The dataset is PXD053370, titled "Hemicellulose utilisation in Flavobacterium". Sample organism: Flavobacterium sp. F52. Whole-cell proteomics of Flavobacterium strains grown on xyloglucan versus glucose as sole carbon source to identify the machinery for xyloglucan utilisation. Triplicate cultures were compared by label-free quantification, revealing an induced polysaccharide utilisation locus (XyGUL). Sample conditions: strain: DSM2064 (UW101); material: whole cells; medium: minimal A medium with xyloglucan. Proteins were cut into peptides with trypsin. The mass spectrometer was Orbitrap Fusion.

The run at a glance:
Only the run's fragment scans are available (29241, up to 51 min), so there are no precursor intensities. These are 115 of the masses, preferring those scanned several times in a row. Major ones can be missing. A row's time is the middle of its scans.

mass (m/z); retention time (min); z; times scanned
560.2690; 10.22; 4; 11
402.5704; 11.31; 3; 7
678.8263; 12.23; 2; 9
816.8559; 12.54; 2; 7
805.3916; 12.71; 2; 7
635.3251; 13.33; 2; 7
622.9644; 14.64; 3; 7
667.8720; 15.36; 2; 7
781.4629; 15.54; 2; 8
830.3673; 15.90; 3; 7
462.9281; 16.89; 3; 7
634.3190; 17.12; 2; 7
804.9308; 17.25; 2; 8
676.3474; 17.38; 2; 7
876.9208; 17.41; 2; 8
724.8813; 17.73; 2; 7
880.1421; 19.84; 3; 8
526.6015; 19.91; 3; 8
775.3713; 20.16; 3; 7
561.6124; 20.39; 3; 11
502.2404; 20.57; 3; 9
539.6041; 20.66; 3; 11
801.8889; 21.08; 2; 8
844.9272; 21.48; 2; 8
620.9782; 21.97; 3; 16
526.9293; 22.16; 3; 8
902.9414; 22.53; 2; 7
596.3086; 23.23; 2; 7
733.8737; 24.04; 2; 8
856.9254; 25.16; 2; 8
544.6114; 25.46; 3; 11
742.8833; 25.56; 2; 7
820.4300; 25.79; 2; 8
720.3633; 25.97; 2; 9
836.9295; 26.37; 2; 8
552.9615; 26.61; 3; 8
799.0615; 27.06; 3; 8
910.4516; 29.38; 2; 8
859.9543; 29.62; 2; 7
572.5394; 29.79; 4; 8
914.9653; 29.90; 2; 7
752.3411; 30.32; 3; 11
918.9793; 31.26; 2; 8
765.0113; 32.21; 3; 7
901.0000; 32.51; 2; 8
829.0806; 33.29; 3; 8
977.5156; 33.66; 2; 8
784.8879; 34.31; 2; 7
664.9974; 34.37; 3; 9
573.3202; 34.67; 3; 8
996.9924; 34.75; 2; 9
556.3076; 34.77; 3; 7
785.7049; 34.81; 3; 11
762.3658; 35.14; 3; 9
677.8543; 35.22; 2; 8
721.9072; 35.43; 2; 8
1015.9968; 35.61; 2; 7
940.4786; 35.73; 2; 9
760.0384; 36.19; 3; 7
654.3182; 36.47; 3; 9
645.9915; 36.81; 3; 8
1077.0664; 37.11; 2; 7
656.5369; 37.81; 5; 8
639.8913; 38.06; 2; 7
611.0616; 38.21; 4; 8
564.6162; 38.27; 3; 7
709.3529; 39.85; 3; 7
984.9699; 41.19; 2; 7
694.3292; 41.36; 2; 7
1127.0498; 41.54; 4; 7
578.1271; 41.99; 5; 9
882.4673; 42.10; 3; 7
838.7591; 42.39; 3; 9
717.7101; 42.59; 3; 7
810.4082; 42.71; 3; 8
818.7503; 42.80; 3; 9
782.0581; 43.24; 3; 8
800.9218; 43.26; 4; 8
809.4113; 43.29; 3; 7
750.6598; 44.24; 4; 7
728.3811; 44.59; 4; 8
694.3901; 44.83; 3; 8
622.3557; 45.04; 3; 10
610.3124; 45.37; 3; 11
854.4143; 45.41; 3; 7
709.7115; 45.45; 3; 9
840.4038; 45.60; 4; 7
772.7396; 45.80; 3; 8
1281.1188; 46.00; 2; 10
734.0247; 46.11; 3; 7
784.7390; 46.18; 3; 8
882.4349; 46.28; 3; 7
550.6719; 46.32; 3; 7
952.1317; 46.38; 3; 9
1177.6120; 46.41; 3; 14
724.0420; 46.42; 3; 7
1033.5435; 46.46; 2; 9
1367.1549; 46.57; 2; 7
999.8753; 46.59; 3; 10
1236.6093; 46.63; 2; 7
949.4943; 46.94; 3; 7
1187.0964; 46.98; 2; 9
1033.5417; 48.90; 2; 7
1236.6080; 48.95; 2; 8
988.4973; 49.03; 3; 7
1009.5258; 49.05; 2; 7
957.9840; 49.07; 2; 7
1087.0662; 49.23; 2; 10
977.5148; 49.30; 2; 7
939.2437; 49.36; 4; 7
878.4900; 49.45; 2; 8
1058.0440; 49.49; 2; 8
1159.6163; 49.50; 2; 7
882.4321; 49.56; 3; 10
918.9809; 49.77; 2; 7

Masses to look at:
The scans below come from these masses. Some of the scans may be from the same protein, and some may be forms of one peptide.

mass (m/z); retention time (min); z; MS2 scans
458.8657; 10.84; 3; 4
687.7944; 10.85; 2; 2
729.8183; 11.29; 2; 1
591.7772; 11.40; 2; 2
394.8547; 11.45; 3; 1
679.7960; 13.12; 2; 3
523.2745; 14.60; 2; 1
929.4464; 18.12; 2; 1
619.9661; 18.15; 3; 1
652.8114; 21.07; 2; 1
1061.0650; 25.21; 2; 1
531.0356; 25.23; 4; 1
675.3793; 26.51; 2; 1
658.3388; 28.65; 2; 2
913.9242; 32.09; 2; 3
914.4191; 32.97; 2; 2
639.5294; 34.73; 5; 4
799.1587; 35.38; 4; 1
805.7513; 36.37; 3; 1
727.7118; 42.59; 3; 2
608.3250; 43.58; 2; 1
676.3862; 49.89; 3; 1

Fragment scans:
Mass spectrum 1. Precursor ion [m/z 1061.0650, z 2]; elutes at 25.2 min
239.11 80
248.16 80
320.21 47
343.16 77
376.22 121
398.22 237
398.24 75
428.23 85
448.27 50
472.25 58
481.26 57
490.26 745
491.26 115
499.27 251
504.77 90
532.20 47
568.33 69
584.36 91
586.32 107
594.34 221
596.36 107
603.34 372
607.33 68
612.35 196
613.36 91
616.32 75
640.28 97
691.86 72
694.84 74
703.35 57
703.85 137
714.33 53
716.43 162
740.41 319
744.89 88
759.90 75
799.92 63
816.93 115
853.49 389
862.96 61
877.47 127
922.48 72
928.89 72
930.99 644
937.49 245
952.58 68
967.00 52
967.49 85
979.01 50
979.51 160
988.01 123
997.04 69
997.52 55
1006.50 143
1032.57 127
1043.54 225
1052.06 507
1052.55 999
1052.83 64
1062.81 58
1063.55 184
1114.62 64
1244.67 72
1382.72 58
Interpreted peaks: 248.16 = y2 +TK, 376.22 = y3 +Q, 490.26 = y4 +N, 603.34 = y5 +L, 716.43 = y6 +I, 853.49 = y7 +H, 1244.67 = y10 +EYV, 930.99 = y15(2+), 398.22 = b3 +FIH, 499.27 = b4 +T, 612.35 = b5 +I, 740.41 = b6 +Q, 877.47 = b7 +H, 1006.50 = b8 +E, 703.35 = b11(2+) +YVH, 759.90 = b12(2+) +I, 937.49 = b15(2+) +LNQ, 988.01 = b16(2+) +T, 472.25 = y4-H2O, 586.32 = y5-NH3, 922.48 = y15-NH3(2+), 481.26 = b4-H2O, 594.34 = b5-H2O, 694.84 = b11-NH3(2+), 979.01 = b16-H2O(2+), 979.51 = b16-NH3(2+), 584.36 = a5, 1052.06 = parent-H2O(2+), 1052.55 = parent-NH3(2+), 239.11 = internal HT
Ranking:
1. FIHTIQHEYVHILNQTK 0.99
Protein: Substrate import-associated zinc metallohydrolase lipoprotein (BB050_03801, A0AAC9GJR1, Flavobacterium anhuiense)

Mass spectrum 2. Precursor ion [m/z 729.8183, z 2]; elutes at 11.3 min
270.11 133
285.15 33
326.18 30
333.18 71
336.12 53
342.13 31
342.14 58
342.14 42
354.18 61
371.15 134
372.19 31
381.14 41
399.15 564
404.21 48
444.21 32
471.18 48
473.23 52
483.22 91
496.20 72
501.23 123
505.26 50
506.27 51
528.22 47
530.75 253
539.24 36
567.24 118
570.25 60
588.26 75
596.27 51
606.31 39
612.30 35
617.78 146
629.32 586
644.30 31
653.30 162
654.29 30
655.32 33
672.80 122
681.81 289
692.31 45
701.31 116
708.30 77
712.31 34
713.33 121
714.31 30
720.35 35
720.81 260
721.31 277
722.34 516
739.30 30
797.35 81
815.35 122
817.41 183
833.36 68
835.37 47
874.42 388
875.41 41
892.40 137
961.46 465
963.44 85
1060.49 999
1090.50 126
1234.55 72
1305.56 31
Interpreted peaks: 333.18 = y3 +EGK, 404.21 = y4 +A, 505.26 = y5 +T, 606.31 = y6 +T, 720.35 = y7 +N, 835.37 = y8 +D, 892.40 = y9 +G, 963.44 = y10 +A, 1060.49 = y11 +P, 530.75 = y11(2+), 701.31 = y14(2+) +PDE, 270.11 = b3 +GPD, 399.15 = b4 +E, 496.20 = b5 +P, 567.24 = b6 +A, 739.30 = b8 +GD, 692.31 = y14-H2O(2+), 381.14 = b4-H2O, 371.15 = a4, 720.81 = parent-H2O(2+), 721.31 = parent-NH3(2+)
Ranking:
1. GPDEPAGDNTTAEGK 0.99

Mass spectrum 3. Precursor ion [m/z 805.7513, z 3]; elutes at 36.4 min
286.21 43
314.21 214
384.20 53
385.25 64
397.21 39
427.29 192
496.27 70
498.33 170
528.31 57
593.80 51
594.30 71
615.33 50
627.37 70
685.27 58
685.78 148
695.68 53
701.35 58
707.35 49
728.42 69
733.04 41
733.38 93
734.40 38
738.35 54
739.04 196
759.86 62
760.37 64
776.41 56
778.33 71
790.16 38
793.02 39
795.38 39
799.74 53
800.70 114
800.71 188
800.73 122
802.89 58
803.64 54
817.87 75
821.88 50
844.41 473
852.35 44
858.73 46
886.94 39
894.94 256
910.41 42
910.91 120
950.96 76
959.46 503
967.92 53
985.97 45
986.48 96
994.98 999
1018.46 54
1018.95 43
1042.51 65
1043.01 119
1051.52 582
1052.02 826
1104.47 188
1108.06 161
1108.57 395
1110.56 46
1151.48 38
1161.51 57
Interpreted peaks: 776.41 = y6, 844.41 = y14(2+), 894.94 = y15(2+) +T, 959.46 = y16(2+) +E, 994.98 = y17(2+) +A, 1051.52 = y18(2+) +L, 701.35 = y18(3+), 1108.06 = y19(2+) +I, 739.04 = y19(3+), 314.21 = b3 +SLI, 427.29 = b4 +L, 498.33 = b5 +A, 627.37 = b6 +E, 728.42 = b7 +T, 950.96 = y16-NH3(2+), 985.97 = y17-H2O(2+), 986.48 = y17-NH3(2+), 1042.51 = y18-H2O(2+), 1043.01 = y18-NH3(2+), 286.21 = a3, 799.74 = parent-H2O(3+), 1052.02 = y18(2+) M+1, 1108.57 = y19(2+) M+1
Ranking:
1. SLILAETPWLNDAQSEDEKKK 0.90

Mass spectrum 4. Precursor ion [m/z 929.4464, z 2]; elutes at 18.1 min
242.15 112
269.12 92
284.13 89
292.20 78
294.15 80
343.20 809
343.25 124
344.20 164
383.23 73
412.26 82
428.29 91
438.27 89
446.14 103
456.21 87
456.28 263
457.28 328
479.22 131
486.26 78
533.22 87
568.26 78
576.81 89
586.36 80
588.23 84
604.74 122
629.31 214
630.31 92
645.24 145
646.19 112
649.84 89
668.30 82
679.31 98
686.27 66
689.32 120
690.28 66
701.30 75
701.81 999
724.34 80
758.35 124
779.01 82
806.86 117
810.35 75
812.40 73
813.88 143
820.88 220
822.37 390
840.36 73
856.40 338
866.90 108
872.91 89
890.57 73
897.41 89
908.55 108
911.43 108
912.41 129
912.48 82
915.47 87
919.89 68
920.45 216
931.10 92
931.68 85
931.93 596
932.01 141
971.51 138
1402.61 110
Interpreted peaks: 1402.61 = y12, 701.81 = y12(2+), 758.35 = y13(2+) +I, 822.37 = y14(2+) +Q, 343.20 = b3 +TIQ, 456.28 = b4 +I, 971.51 = b9, 820.88 = b14(2+), 856.40 = b15(2+) +A, 479.22 = y4-NH3, 813.88 = y14-NH3(2+), 438.27 = b4-H2O, 920.45 = parent-H2O(2+), 242.15 = internal IQ
Ranking:
1. TIQIPGSHHYNNDYAK 0.90

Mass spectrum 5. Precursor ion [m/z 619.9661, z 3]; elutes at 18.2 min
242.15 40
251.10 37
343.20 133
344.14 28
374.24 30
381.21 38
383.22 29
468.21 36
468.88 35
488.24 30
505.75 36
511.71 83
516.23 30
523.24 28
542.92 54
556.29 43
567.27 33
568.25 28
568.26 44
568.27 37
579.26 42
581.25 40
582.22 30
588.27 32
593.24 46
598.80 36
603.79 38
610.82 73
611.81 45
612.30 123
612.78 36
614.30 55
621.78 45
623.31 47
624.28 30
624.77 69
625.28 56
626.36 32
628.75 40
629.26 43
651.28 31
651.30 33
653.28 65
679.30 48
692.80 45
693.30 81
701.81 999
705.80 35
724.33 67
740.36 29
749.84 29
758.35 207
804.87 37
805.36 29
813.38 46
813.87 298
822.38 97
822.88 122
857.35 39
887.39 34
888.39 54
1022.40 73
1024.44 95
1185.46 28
The same neutral mass as scan 4, in a different charge state and at about the same time. Shared peaks include that scan's b3, y12(2+), y13(2+) and y14(2+).
Interpreted peaks: 381.21 = y3 +YAK, 887.39 = y7, 1024.44 = y8 +H, 581.25 = y9(2+) +H, 624.77 = y10(2+) +S, 653.28 = y11(2+) +G, 701.81 = y12(2+) +P, 758.35 = y13(2+) +I, 822.38 = y14(2+) +Q, 343.20 = b3 +TIQ, 692.80 = y12-H2O(2+), 693.30 = y12-NH3(2+), 749.84 = y13-NH3(2+), 813.38 = y14-H2O(2+), 813.87 = y14-NH3(2+), 516.23 = internal PGSHH, 822.88 = y14(2+) M+1
Ranking:
1. TIQIPGSHHYNNDYAK 0.99

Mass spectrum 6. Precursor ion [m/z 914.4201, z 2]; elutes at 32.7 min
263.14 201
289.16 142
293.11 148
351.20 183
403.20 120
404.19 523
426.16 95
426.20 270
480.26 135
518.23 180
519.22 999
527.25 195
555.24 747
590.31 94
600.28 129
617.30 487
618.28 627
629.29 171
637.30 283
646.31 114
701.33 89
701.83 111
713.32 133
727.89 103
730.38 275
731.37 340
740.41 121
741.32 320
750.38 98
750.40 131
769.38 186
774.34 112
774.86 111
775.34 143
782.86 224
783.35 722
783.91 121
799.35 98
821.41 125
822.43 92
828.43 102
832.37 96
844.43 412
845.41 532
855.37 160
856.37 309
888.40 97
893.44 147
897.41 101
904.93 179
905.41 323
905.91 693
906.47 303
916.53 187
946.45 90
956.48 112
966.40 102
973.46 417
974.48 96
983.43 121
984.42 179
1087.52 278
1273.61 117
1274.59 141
Interpreted peaks: 289.16 = y2 +NR, 404.19 = y3 +N[Deamidated], 519.22 = y4 +D, 618.28 = y5 +V, 731.37 = y6 +L, 845.41 = y7 +N, 973.46 = y8 +Q, 1087.52 = y9 +N, 1273.61 = y10 +W, 637.30 = y10(2+), 701.83 = y11(2+) +E, 783.35 = y12(2+) +Y, 426.20 = b3 +VYY, 555.24 = b4 +E, 741.32 = b5 +W, 855.37 = b6 +N, 983.43 = b7 +Q, 600.28 = y5-H2O, 774.34 = y12-H2O(2+), 856.37 = y13-NH3(2+), 966.40 = b7-NH3, 527.25 = a4, 713.32 = a5, 905.41 = parent-H2O(2+), 905.91 = parent-NH3(2+), 293.11 = internal YE
Ranking:
1. VYYEWNQNLVDN[Deamidated]NR 0.85
2. VYYEWNQNLVDNN[Deamidated]R 0.10
Same sequence; the site is what is uncertain.
Protein: Substrate import-associated zinc metallohydrolase lipoprotein (BB050_03801, A0AAC9GJR1, Flavobacterium anhuiense)

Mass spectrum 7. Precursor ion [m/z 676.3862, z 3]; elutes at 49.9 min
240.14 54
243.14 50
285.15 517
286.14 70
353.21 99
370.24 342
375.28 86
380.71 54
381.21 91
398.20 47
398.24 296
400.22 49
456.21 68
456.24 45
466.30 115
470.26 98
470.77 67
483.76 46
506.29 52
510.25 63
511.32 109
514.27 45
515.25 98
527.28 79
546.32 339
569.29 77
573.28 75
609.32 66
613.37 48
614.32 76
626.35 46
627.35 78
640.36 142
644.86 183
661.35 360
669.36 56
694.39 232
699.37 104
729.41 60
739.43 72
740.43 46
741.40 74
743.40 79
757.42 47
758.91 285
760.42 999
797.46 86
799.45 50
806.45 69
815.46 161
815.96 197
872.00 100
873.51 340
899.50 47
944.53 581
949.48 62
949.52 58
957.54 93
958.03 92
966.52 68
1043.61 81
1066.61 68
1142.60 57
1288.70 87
Interpreted peaks: 546.32 = y5, 661.35 = y6 +D, 760.42 = y7 +V, 380.71 = y7(2+), 873.51 = y8 +I, 944.53 = y9 +A, 1043.61 = y10 +V, 1288.70 = y13 +SGT, 644.86 = y13(2+), 694.39 = y14(2+) +V, 758.91 = y15(2+) +E, 815.46 = y16(2+) +I, 872.00 = y17(2+) +I, 957.54 = y19(2+) +GN, 285.15 = b3 +IGN, 398.24 = b4 +I, 511.32 = b5 +I, 640.36 = b6 +E, 739.43 = b7 +V, 743.40 = y7-NH3, 806.45 = y16-H2O(2+), 381.21 = b4-NH3, 966.52 = b10-H2O, 370.24 = a4, 400.22 = internal GDKV, 470.26 = internal NIIE, 815.96 = y16(2+) M+1
Ranking:
1. IGNIIEVSGTVAIVDGDKVK 0.99

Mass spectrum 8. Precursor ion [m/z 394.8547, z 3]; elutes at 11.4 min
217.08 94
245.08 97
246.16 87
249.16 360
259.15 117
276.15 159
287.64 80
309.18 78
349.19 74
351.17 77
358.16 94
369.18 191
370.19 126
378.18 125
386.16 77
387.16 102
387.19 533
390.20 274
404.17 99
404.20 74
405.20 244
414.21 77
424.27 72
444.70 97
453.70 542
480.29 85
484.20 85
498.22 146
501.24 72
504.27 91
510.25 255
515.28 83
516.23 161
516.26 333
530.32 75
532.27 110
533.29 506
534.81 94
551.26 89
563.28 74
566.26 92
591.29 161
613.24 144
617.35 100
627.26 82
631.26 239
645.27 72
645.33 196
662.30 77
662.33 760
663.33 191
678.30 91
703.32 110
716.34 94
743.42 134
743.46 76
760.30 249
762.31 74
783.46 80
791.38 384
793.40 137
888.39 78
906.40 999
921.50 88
Interpreted peaks: 276.15 = y2 +EK, 405.20 = y3 +E, 533.29 = y4 +K, 662.33 = y5 +E, 791.38 = y6 +E, 906.40 = y7 +D, 453.70 = y7(2+), 510.25 = y8(2+) +L, 387.19 = y3-H2O, 515.28 = y4-H2O, 888.39 = y7-H2O, 444.70 = y7-H2O(2+), 501.24 = y8-H2O(2+), 249.16 = a2, 358.16 = internal LDE, 516.23 = internal EEKE
Ranking:
1. YLDEEKEEK 0.99

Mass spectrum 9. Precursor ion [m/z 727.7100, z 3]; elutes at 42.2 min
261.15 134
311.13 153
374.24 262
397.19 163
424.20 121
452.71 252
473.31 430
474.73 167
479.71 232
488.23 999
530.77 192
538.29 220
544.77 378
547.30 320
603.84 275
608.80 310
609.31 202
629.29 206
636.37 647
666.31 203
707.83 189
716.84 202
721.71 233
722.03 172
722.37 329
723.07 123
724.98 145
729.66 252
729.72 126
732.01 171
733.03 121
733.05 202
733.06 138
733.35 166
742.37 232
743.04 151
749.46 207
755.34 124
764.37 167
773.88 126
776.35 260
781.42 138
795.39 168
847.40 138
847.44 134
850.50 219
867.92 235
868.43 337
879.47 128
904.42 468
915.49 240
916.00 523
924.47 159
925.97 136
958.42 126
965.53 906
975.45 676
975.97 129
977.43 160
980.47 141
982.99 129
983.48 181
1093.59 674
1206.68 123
Interpreted peaks: 261.15 = y3 +GGK, 374.24 = y4 +L, 473.31 = y5 +V, 636.37 = y6 +Y, 749.46 = y7 +L, 850.50 = y8 +T, 965.53 = y9 +D, 1093.59 = y10 +Q, 547.30 = y10(2+), 1206.68 = y11 +L, 603.84 = y11(2+), 629.29 = b5, 776.35 = b6 +F, 904.42 = b7 +Q, 452.71 = b7(2+), 975.45 = b8 +A, 488.23 = b8(2+), 544.77 = b9(2+) +L, 608.80 = b10(2+) +Q, 666.31 = b11(2+) +D, 716.84 = b12(2+) +T, 538.29 = y10-H2O(2+), 958.42 = b8-NH3, 479.71 = b8-NH3(2+), 707.83 = b12-H2O(2+), 764.37 = b13-H2O(2+), 722.03 = parent-NH3(3+), 722.37 = parent-NH3(3+) M+1
Ranking:
1. NQKEEFQALQDTLYVLGGK 0.99

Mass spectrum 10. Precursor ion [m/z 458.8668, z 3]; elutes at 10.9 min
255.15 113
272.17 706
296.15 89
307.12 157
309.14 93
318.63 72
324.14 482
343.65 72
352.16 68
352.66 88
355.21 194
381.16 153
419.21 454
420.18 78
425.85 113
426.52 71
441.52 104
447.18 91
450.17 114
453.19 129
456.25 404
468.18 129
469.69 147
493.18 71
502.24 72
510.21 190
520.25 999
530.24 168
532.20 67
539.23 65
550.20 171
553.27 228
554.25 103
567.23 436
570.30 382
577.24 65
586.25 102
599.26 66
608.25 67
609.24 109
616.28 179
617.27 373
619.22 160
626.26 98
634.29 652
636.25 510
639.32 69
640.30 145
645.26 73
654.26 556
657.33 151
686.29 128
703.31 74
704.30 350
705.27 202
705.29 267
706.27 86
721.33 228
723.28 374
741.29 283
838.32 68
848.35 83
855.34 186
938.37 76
Interpreted peaks: 272.17 = y2 +PR, 419.21 = y3 +M[Oxidation], 520.25 = y4 +T, 634.29 = y5 +N, 721.33 = y6 +S, 324.14 = b2 +WH, 381.16 = b3 +G, 510.21 = b4 +E, 567.23 = b5 +G, 654.26 = b6 +S, 741.29 = b7 +S, 855.34 = b8 +N, 255.15 = y2-NH3, 355.21 = y3-CH4SO, 456.25 = y4-CH4SO, 502.24 = y4-H2O, 570.30 = y5-CH4SO, 616.28 = y5-H2O, 617.27 = y5-NH3, 309.14 = y5-NH3(2+), 657.33 = y6-CH4SO, 703.31 = y6-H2O, 704.30 = y6-NH3, 352.16 = y6-H2O(2+), 352.66 = y6-NH3(2+), 848.35 = y8-NH3, 636.25 = b6-H2O, 318.63 = b6-H2O(2+), 723.28 = b7-H2O, 938.37 = b9-H2O, 469.69 = b9-H2O(2+), 296.15 = a2, 539.23 = a5, 626.26 = a6, 453.19 = parent-NH3(3+)
Ranking:
1. WHGEGSSNTM[Oxidation]PR 0.99

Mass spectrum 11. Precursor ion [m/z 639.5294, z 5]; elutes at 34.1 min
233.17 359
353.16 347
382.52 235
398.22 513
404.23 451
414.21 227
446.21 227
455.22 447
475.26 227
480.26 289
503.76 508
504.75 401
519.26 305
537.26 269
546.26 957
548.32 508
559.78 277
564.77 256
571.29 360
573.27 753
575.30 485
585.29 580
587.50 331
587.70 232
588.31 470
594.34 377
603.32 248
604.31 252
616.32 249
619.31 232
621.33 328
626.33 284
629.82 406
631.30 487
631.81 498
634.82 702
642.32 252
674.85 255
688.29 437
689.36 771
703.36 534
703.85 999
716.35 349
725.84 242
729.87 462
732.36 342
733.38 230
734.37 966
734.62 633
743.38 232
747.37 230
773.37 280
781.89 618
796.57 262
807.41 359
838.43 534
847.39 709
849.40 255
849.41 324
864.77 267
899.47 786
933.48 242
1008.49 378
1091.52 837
Interpreted peaks: 404.23 = y3 +WAK, 475.26 = y4 +A, 603.32 = y5 +Q, 732.36 = y6 +E, 847.39 = y7 +D, 1091.52 = y9 +PF, 546.26 = y9(2+), 781.89 = y13(2+), 838.43 = y14(2+) +L, 587.50 = y24(5+), 398.22 = b3 +FIH, 503.76 = b8(2+), 585.29 = b9(2+) +Y, 634.82 = b10(2+) +V, 703.36 = b11(2+) +H, 537.26 = y9-H2O(2+), 716.35 = y12-NH3(2+), 773.37 = y13-NH3(2+), 594.34 = b5-H2O, 233.17 = a2, 480.26 = internal HTIQ, 688.29 = internal PFDEQA, 587.70 = y24(5+) M+1
Ranking:
1. FIHTIQHEYVHILNQTKPFDEQAWAK 0.99
Protein: Substrate import-associated zinc metallohydrolase lipoprotein (BB050_03801, A0AAC9GJR1, Flavobacterium anhuiense)

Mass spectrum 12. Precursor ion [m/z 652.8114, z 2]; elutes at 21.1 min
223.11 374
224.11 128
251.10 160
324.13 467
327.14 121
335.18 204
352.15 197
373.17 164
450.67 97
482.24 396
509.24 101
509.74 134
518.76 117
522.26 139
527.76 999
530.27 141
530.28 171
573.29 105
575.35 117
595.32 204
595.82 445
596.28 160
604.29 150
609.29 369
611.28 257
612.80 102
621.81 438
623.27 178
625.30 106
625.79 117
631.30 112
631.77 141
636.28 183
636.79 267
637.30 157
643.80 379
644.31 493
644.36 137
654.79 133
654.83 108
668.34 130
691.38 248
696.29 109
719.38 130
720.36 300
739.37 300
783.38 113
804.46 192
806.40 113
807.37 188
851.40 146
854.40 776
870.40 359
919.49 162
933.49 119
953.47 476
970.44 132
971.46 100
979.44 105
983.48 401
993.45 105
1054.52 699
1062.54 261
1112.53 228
Interpreted peaks: 335.18 = y3 +MGK, 482.24 = y4 +F, 611.28 = y5 +E, 739.37 = y6 +K, 854.40 = y7 +D, 953.47 = y8 +V, 1054.52 = y9 +T, 527.76 = y9(2+), 609.29 = y10(2+) +Y, 251.10 = b2 +SY, 352.15 = b3 +T, 970.44 = b8, 518.76 = y9-H2O(2+), 223.11 = a2, 643.80 = parent-H2O(2+), 373.17 = internal DKE, 644.31 = parent-H2O(2+) M+1
Ranking:
1. SYTVDKEFMGK 0.99

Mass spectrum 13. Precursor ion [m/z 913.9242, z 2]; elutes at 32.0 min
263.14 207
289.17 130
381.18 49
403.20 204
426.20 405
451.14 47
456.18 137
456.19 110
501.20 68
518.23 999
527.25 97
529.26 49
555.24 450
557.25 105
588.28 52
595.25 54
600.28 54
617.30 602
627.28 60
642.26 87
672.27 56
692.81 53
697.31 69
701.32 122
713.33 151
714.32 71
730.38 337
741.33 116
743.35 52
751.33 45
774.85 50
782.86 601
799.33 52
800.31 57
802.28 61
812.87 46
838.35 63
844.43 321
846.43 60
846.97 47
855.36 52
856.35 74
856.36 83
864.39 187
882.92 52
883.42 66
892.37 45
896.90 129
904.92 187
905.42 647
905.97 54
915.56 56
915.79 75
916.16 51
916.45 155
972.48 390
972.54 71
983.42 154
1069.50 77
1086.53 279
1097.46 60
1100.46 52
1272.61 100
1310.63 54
Against scan 6, the neutral mass is about 0.99 Da lighter. Shared peaks include scan 6's b3, b4, b5, b6, b7 and y2. Shifted by that mass: scan 6's y3 to 403.20, y4 to 518.23, y5 to 617.30, y6 to 730.38, y7 to 844.43.
Interpreted peaks: 289.17 = y2 +NR, 403.20 = y3 +N, 518.23 = y4 +D, 617.30 = y5 +V, 730.38 = y6 +L, 844.43 = y7 +N, 972.48 = y8 +Q, 1086.53 = y9 +N, 1272.61 = y10 +W, 701.32 = y11(2+) +E, 782.86 = y12(2+) +Y, 864.39 = y13(2+) +Y, 263.14 = b2 +VY, 426.20 = b3 +Y, 555.24 = b4 +E, 741.33 = b5 +W, 855.36 = b6 +N, 983.42 = b7 +Q, 1097.46 = b8 +N, 501.20 = y4-NH3, 600.28 = y5-NH3, 1069.50 = y9-NH3, 692.81 = y11-NH3(2+), 838.35 = b6-NH3, 527.25 = a4, 713.33 = a5, 904.92 = parent-H2O(2+), 905.42 = parent-NH3(2+), 456.18 = internal YYE, 642.26 = internal YYEW
Ranking:
1. VYYEWNQNLVDNNR 0.99
Protein: Substrate import-associated zinc metallohydrolase lipoprotein (BB050_03801, A0AAC9GJR1, Flavobacterium anhuiense)

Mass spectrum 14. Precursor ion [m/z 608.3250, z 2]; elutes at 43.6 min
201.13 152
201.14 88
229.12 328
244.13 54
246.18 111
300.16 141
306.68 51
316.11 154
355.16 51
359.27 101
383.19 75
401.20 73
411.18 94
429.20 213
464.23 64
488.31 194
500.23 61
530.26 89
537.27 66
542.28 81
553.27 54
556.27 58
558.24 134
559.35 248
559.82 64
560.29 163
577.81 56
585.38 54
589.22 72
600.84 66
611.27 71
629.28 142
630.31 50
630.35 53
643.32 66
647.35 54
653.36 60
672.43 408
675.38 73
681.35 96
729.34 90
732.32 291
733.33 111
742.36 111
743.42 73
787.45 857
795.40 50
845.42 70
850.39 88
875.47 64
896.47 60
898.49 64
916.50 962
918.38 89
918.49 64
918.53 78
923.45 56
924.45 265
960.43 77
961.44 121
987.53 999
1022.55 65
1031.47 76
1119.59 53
Interpreted peaks: 246.18 = y2 +VK, 359.27 = y3 +I, 488.31 = y4 +E, 559.35 = y5 +A, 672.43 = y6 +L, 787.45 = y7 +D, 916.50 = y8 +E, 987.53 = y9 +A, 229.12 = b2 +DL, 300.16 = b3 +A, 429.20 = b4 +E, 898.49 = y8-H2O, 411.18 = b4-H2O, 201.13 = a2, 401.20 = a4, 316.11 = internal AED
Ranking:
1. DLAEDLAEIVK 0.99

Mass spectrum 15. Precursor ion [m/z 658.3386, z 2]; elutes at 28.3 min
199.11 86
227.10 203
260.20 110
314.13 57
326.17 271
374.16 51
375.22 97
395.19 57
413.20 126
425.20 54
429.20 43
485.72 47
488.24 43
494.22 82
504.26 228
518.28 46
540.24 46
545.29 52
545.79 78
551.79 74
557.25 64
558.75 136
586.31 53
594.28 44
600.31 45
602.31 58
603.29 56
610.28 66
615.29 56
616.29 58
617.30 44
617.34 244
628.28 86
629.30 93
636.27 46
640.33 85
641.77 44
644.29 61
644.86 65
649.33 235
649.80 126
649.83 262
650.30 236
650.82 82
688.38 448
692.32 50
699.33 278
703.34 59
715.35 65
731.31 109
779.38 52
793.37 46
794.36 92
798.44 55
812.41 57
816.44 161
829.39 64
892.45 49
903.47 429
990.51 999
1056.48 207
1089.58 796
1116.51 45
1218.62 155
Interpreted peaks: 260.20 = y2 +IK, 518.28 = y4 +EE, 617.34 = y5 +V, 699.33 = b6, 1056.48 = b9 +VEE, 649.33 = parent-H2O(2+), 649.83 = parent-NH3(2+)
Ranking:
1. VQEVNEVEEIK 0.90
Protein: DNA polymerase III subunit alpha (NU08_0897, A0A444W2L9, Flavobacterium anhuiense)

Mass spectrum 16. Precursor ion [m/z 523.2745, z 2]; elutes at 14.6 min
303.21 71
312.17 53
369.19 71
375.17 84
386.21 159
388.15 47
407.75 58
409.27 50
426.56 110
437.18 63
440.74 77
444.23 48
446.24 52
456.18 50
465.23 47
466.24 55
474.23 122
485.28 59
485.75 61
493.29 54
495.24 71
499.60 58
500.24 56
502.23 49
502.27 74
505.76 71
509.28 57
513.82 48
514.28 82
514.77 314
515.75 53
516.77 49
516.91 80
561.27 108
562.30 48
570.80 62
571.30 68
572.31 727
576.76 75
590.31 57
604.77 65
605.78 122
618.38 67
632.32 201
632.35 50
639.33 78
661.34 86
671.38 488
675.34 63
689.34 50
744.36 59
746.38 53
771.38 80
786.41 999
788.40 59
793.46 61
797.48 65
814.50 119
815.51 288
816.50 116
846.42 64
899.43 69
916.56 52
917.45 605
Interpreted peaks: 386.21 = y4, 485.28 = y5 +V, 572.31 = y6 +S, 671.38 = y7 +V, 786.41 = y8 +D, 917.45 = y9 +M, 375.17 = b3 +KMD, 474.23 = b4 +V, 561.27 = b5 +S, 312.17 = y3-NH3, 369.19 = y4-NH3, 899.43 = y9-H2O, 446.24 = a4, 514.77 = parent-NH3(2+)
Ranking:
1. KMDVSVGPGR 0.99
Protein: DNA polymerase III subunit alpha (NU08_0897, A0A444W2L9, Flavobacterium anhuiense)

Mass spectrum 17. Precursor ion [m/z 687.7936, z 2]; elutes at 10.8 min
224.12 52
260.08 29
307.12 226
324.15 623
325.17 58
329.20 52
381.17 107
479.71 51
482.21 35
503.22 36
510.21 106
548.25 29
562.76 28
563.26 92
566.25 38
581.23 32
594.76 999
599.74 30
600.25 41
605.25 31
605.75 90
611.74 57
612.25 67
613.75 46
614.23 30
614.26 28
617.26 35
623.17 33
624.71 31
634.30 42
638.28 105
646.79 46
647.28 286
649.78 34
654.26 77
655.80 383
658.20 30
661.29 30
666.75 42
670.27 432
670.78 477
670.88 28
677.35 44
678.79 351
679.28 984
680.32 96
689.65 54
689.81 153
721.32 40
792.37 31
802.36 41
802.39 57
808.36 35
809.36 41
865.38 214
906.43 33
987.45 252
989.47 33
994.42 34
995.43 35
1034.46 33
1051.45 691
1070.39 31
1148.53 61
Same neutral mass as scan 10, at another charge and at about the same time. Shared peaks include scan 10's b2, b3, b4, b6, y5 and y6.
Interpreted peaks: 634.30 = y5, 721.32 = y6 +S, 808.36 = y7 +S, 865.38 = y8 +G, 994.42 = y9 +E, 1051.45 = y10 +G, 594.76 = y11(2+) +H, 324.15 = b2 +WH, 381.17 = b3 +G, 510.21 = b4 +E, 654.26 = b6 +GS, 503.22 = y4-NH3, 617.26 = y5-NH3, 987.45 = y10-CH4SO, 562.76 = y11-CH4SO(2+), 482.21 = a4, 655.80 = parent-CH4SO(2+), 678.79 = parent-H2O(2+), 679.28 = parent-NH3(2+)
Ranking:
1. WHGEGSSNTM[Oxidation]PR 0.99

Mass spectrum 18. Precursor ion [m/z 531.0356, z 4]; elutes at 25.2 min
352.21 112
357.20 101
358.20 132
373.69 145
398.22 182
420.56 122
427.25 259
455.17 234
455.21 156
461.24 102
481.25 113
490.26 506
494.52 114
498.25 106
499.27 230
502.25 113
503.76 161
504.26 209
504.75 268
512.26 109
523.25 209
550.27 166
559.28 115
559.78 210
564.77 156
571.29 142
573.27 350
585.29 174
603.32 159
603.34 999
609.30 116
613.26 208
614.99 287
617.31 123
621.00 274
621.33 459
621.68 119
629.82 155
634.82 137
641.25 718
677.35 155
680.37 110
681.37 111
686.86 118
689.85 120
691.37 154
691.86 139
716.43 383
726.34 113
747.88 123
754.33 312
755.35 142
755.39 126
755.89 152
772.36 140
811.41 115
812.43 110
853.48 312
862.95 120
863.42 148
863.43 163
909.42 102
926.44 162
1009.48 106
Same neutral mass as scan 1, in a different charge state and at about the same time. The peaks in common include scan 1's b3, b4, y4, y5, y6 and y7.
Interpreted peaks: 490.26 = y4, 603.34 = y5 +L, 716.43 = y6 +I, 853.48 = y7 +H, 427.25 = y7(2+), 691.37 = y11(2+), 461.24 = y11(3+), 755.39 = y12(2+) +Q, 621.00 = y15(3+) +HTI, 398.22 = b3 +FIH, 499.27 = b4 +T, 503.76 = b8(2+), 585.29 = b9(2+) +Y, 634.82 = b10(2+) +V, 481.25 = b4-H2O, 621.33 = y15(3+) M+1, 755.89 = y12(2+) M+1
Ranking:
1. FIHTIQHEYVHILNQTK 0.99
Protein: Substrate import-associated zinc metallohydrolase lipoprotein (BB050_03801, A0AAC9GJR1, Flavobacterium anhuiense)

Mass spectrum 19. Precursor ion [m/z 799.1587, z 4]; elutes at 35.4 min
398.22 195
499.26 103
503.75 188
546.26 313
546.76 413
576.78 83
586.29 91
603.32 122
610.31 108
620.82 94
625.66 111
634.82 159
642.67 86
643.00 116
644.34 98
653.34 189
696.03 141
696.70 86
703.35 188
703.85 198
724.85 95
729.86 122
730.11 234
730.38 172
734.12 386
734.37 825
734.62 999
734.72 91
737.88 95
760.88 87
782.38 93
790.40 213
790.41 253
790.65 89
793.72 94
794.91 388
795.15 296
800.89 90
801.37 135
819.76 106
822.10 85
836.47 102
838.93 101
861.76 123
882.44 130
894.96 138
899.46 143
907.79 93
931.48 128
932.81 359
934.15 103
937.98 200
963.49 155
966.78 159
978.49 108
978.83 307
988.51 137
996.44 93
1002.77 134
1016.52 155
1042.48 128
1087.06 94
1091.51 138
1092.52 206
Same neutral mass as scan 11, in a different charge state. Shared peaks include scan 11's b3, b8(2+), b10(2+), b11(2+), y5, y9 and y9(2+).
Interpreted peaks: 603.32 = y5, 1091.51 = y9, 546.26 = y9(2+), 610.31 = y10(2+) +K, 724.85 = y12(2+) +QT, 894.96 = y15(2+) +ILN, 963.49 = y16(2+) +H, 642.67 = y16(3+), 932.81 = y23(3+), 978.49 = y24(3+) +H, 734.12 = y24(4+), 398.22 = b3 +FIH, 499.26 = b4 +T, 503.75 = b8(2+), 634.82 = b10(2+) +YV, 703.35 = b11(2+) +H, 1016.52 = b25(3+), 586.29 = y5-NH3, 576.78 = b9-NH3(2+), 794.91 = parent-NH3(4+), 546.76 = y9(2+) M+1, 643.00 = y16(3+) M+1, 703.85 = b11(2+) M+1, 734.37 = y24(4+) M+1, 734.62 = y24(4+) M+2, 978.83 = y24(3+) M+1
Ranking:
1. FIHTIQHEYVHILNQTKPFDEQAWAK 0.90
Protein: Substrate import-associated zinc metallohydrolase lipoprotein (BB050_03801, A0AAC9GJR1, Flavobacterium anhuiense)

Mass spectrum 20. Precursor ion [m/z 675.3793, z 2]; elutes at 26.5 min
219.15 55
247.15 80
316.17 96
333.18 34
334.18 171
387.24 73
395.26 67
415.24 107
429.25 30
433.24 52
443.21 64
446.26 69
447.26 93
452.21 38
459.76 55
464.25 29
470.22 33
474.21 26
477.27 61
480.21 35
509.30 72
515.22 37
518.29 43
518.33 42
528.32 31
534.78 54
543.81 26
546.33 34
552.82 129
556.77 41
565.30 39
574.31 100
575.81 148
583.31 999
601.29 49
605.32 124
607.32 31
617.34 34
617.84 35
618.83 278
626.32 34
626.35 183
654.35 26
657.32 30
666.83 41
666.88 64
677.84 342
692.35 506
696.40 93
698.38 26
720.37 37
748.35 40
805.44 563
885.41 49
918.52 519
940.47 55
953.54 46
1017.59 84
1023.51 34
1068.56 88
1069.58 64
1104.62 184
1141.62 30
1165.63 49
Interpreted peaks: 333.18 = y3 +GEK, 446.26 = y4 +I, 583.31 = y5 +H, 696.40 = y6 +I, 953.54 = y9 +GSI, 477.27 = y9(2+), 1068.56 = y10 +D, 534.78 = y10(2+), 1165.63 = y11 +P, 618.83 = y12(2+) +A, 654.35 = b7, 565.30 = y5-H2O, 574.31 = y11-H2O(2+), 626.35 = a7, 470.22 = internal PDGSI
Ranking:
1. IAPDGSIIHIGEK 0.90
Probable second peptide in the scan: VFSVLLSSENKK, charge 2, m/z 675.88; its peaks: 247.15 = b2, 334.18 = b3, 433.24 = b4, 518.29 = y4, 605.32 = y5, 692.35 = y6, 805.44 = y7, 918.52 = y8, 1017.59 = y9, 1104.62 = y10

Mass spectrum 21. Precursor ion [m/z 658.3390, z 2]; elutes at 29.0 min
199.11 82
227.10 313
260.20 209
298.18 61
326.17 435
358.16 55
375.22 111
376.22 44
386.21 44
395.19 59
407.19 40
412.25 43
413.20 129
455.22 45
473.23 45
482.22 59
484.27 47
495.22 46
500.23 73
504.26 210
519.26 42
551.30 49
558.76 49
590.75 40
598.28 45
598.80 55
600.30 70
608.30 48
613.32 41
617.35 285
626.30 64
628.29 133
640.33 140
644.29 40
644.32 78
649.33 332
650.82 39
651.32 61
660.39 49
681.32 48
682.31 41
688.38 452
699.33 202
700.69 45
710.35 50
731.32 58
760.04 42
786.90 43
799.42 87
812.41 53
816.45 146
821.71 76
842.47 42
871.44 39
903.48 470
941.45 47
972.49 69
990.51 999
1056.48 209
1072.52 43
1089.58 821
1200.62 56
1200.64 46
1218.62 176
Same precursor as scan 15. The peaks in common include that scan's b6, b9, y2 and y5.
Interpreted peaks: 260.20 = y2 +IK, 617.35 = y5 +VEE, 699.33 = b6, 1056.48 = b9 +VEE, 600.30 = y10-NH3(2+), 681.32 = b6-H2O, 682.31 = b6-NH3, 649.33 = parent-H2O(2+)
Ranking:
1. VQEVNEVEEIK 0.60
Protein: DNA polymerase III subunit alpha (NU08_0897, A0A444W2L9, Flavobacterium anhuiense), if the peptide is right

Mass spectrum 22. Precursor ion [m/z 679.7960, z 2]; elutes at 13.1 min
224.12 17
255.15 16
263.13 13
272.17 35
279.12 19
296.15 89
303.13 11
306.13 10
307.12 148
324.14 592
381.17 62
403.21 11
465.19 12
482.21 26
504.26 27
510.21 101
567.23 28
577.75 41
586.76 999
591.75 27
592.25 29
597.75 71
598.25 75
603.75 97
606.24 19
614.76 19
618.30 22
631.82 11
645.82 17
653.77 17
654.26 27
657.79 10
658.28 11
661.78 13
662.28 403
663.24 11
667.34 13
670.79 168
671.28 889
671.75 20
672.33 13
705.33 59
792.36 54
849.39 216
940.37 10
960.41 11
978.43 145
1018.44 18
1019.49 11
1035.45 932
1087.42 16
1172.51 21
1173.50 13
Compared with scan 17, the neutral mass is about 16.00 Da lighter. Shared peaks include scan 17's b2, b3, b4 and b6. Moved by the same mass: scan 17's y5 to 618.30, y6 to 705.33, y7 to 792.36, y8 to 849.39, y9 to 978.43.
Interpreted peaks: 272.17 = y2 +PR, 403.21 = y3 +M, 504.26 = y4 +T, 618.30 = y5 +N, 705.33 = y6 +S, 792.36 = y7 +S, 849.39 = y8 +G, 978.43 = y9 +E, 1035.45 = y10 +G, 1172.51 = y11 +H, 586.76 = y11(2+), 324.14 = b2 +WH, 381.17 = b3 +G, 510.21 = b4 +E, 567.23 = b5 +G, 654.26 = b6 +S, 1087.42 = b10, 255.15 = y2-NH3, 960.41 = y9-H2O, 577.75 = y11-H2O(2+), 296.15 = a2, 482.21 = a4, 670.79 = parent-H2O(2+), 671.28 = parent-NH3(2+), 303.13 = internal SNT
Ranking:
1. WHGEGSSNTMPR 0.99

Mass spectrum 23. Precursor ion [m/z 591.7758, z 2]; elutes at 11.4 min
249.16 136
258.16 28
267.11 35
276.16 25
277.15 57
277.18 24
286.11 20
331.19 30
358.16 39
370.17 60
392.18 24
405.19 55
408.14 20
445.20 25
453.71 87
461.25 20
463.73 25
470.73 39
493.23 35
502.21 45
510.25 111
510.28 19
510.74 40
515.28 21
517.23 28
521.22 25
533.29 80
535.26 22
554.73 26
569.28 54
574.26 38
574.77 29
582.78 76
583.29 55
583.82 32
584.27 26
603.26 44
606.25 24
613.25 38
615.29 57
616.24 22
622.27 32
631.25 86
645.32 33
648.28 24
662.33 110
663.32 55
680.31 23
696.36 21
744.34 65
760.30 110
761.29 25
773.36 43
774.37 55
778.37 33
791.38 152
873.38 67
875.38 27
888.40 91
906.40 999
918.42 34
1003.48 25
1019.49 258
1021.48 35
The same neutral mass as scan 8, at another charge and at about the same time. Recurring here: that scan's y3, y4, y5, y6, y7, y7(2+) and y8(2+).
Interpreted peaks: 405.19 = y3 +EEK, 533.29 = y4 +K, 662.33 = y5 +E, 791.38 = y6 +E, 906.40 = y7 +D, 453.71 = y7(2+), 1019.49 = y8 +L, 510.25 = y8(2+), 277.15 = b2 +YL, 392.18 = b3 +D, 521.22 = b4 +E, 778.37 = b6 +EK, 515.28 = y4-H2O, 645.32 = y5-NH3, 773.36 = y6-H2O, 774.37 = y6-NH3, 888.40 = y7-H2O, 445.20 = b7-H2O(2+), 249.16 = a2, 493.23 = a4, 582.78 = parent-H2O(2+), 358.16 = internal LDE, 502.21 = internal DEEK
Ranking:
1. YLDEEKEEK 0.99

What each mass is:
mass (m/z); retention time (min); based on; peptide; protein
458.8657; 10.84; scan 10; WHGEGSSNTM[Oxidation]PR; -
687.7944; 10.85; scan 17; WHGEGSSNTM[Oxidation]PR; -
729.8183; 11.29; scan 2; GPDEPAGDNTTAEGK; -
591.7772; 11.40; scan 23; YLDEEKEEK; -
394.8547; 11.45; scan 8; YLDEEKEEK; -
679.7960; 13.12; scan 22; WHGEGSSNTMPR; -
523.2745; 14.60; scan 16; KMDVSVGPGR; DNA polymerase III subunit alpha (A0A444W2L9)
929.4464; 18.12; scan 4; TIQIPGSHHYNNDYAK; -
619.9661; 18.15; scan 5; TIQIPGSHHYNNDYAK; -
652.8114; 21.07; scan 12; SYTVDKEFMGK; -
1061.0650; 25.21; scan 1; FIHTIQHEYVHILNQTK; Substrate import-associated zinc metallohydrolase lipoprotein (A0AAC9GJR1)
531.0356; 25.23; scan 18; FIHTIQHEYVHILNQTK; Substrate import-associated zinc metallohydrolase lipoprotein (A0AAC9GJR1)
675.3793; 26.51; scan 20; IAPDGSIIHIGEK; -
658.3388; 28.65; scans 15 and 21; VQEVNEVEEIK; DNA polymerase III subunit alpha (A0A444W2L9)
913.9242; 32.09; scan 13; VYYEWNQNLVDNNR; Substrate import-associated zinc metallohydrolase lipoprotein (A0AAC9GJR1)
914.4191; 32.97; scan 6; VYYEWNQNLVDN[Deamidated]NR (site uncertain); Substrate import-associated zinc metallohydrolase lipoprotein (A0AAC9GJR1)
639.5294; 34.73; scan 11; FIHTIQHEYVHILNQTKPFDEQAWAK; Substrate import-associated zinc metallohydrolase lipoprotein (A0AAC9GJR1)
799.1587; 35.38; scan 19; FIHTIQHEYVHILNQTKPFDEQAWAK; Substrate import-associated zinc metallohydrolase lipoprotein (A0AAC9GJR1)
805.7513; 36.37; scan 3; SLILAETPWLNDAQSEDEKKK; -
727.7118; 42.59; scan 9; NQKEEFQALQDTLYVLGGK; -
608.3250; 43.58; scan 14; DLAEDLAEIVK; -
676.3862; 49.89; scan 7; IGNIIEVSGTVAIVDGDKVK; -

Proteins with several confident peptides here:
- Scans 1, 6, 11, 13, 18 and 19: 3 peptides of Substrate import-associated zinc metallohydrolase lipoprotein (BB050_03801, A0AAC9GJR1, Flavobacterium anhuiense). These scans cover residues 58-71 and 157-182 of its 285 residues.
- Scans 15 and 16: 2 peptides of DNA polymerase III subunit alpha (NU08_0897, A0A444W2L9, Flavobacterium anhuiense). These scans cover residues 641-650 and 1467-1477 of its 1511 residues. Scan 21 may belong here too.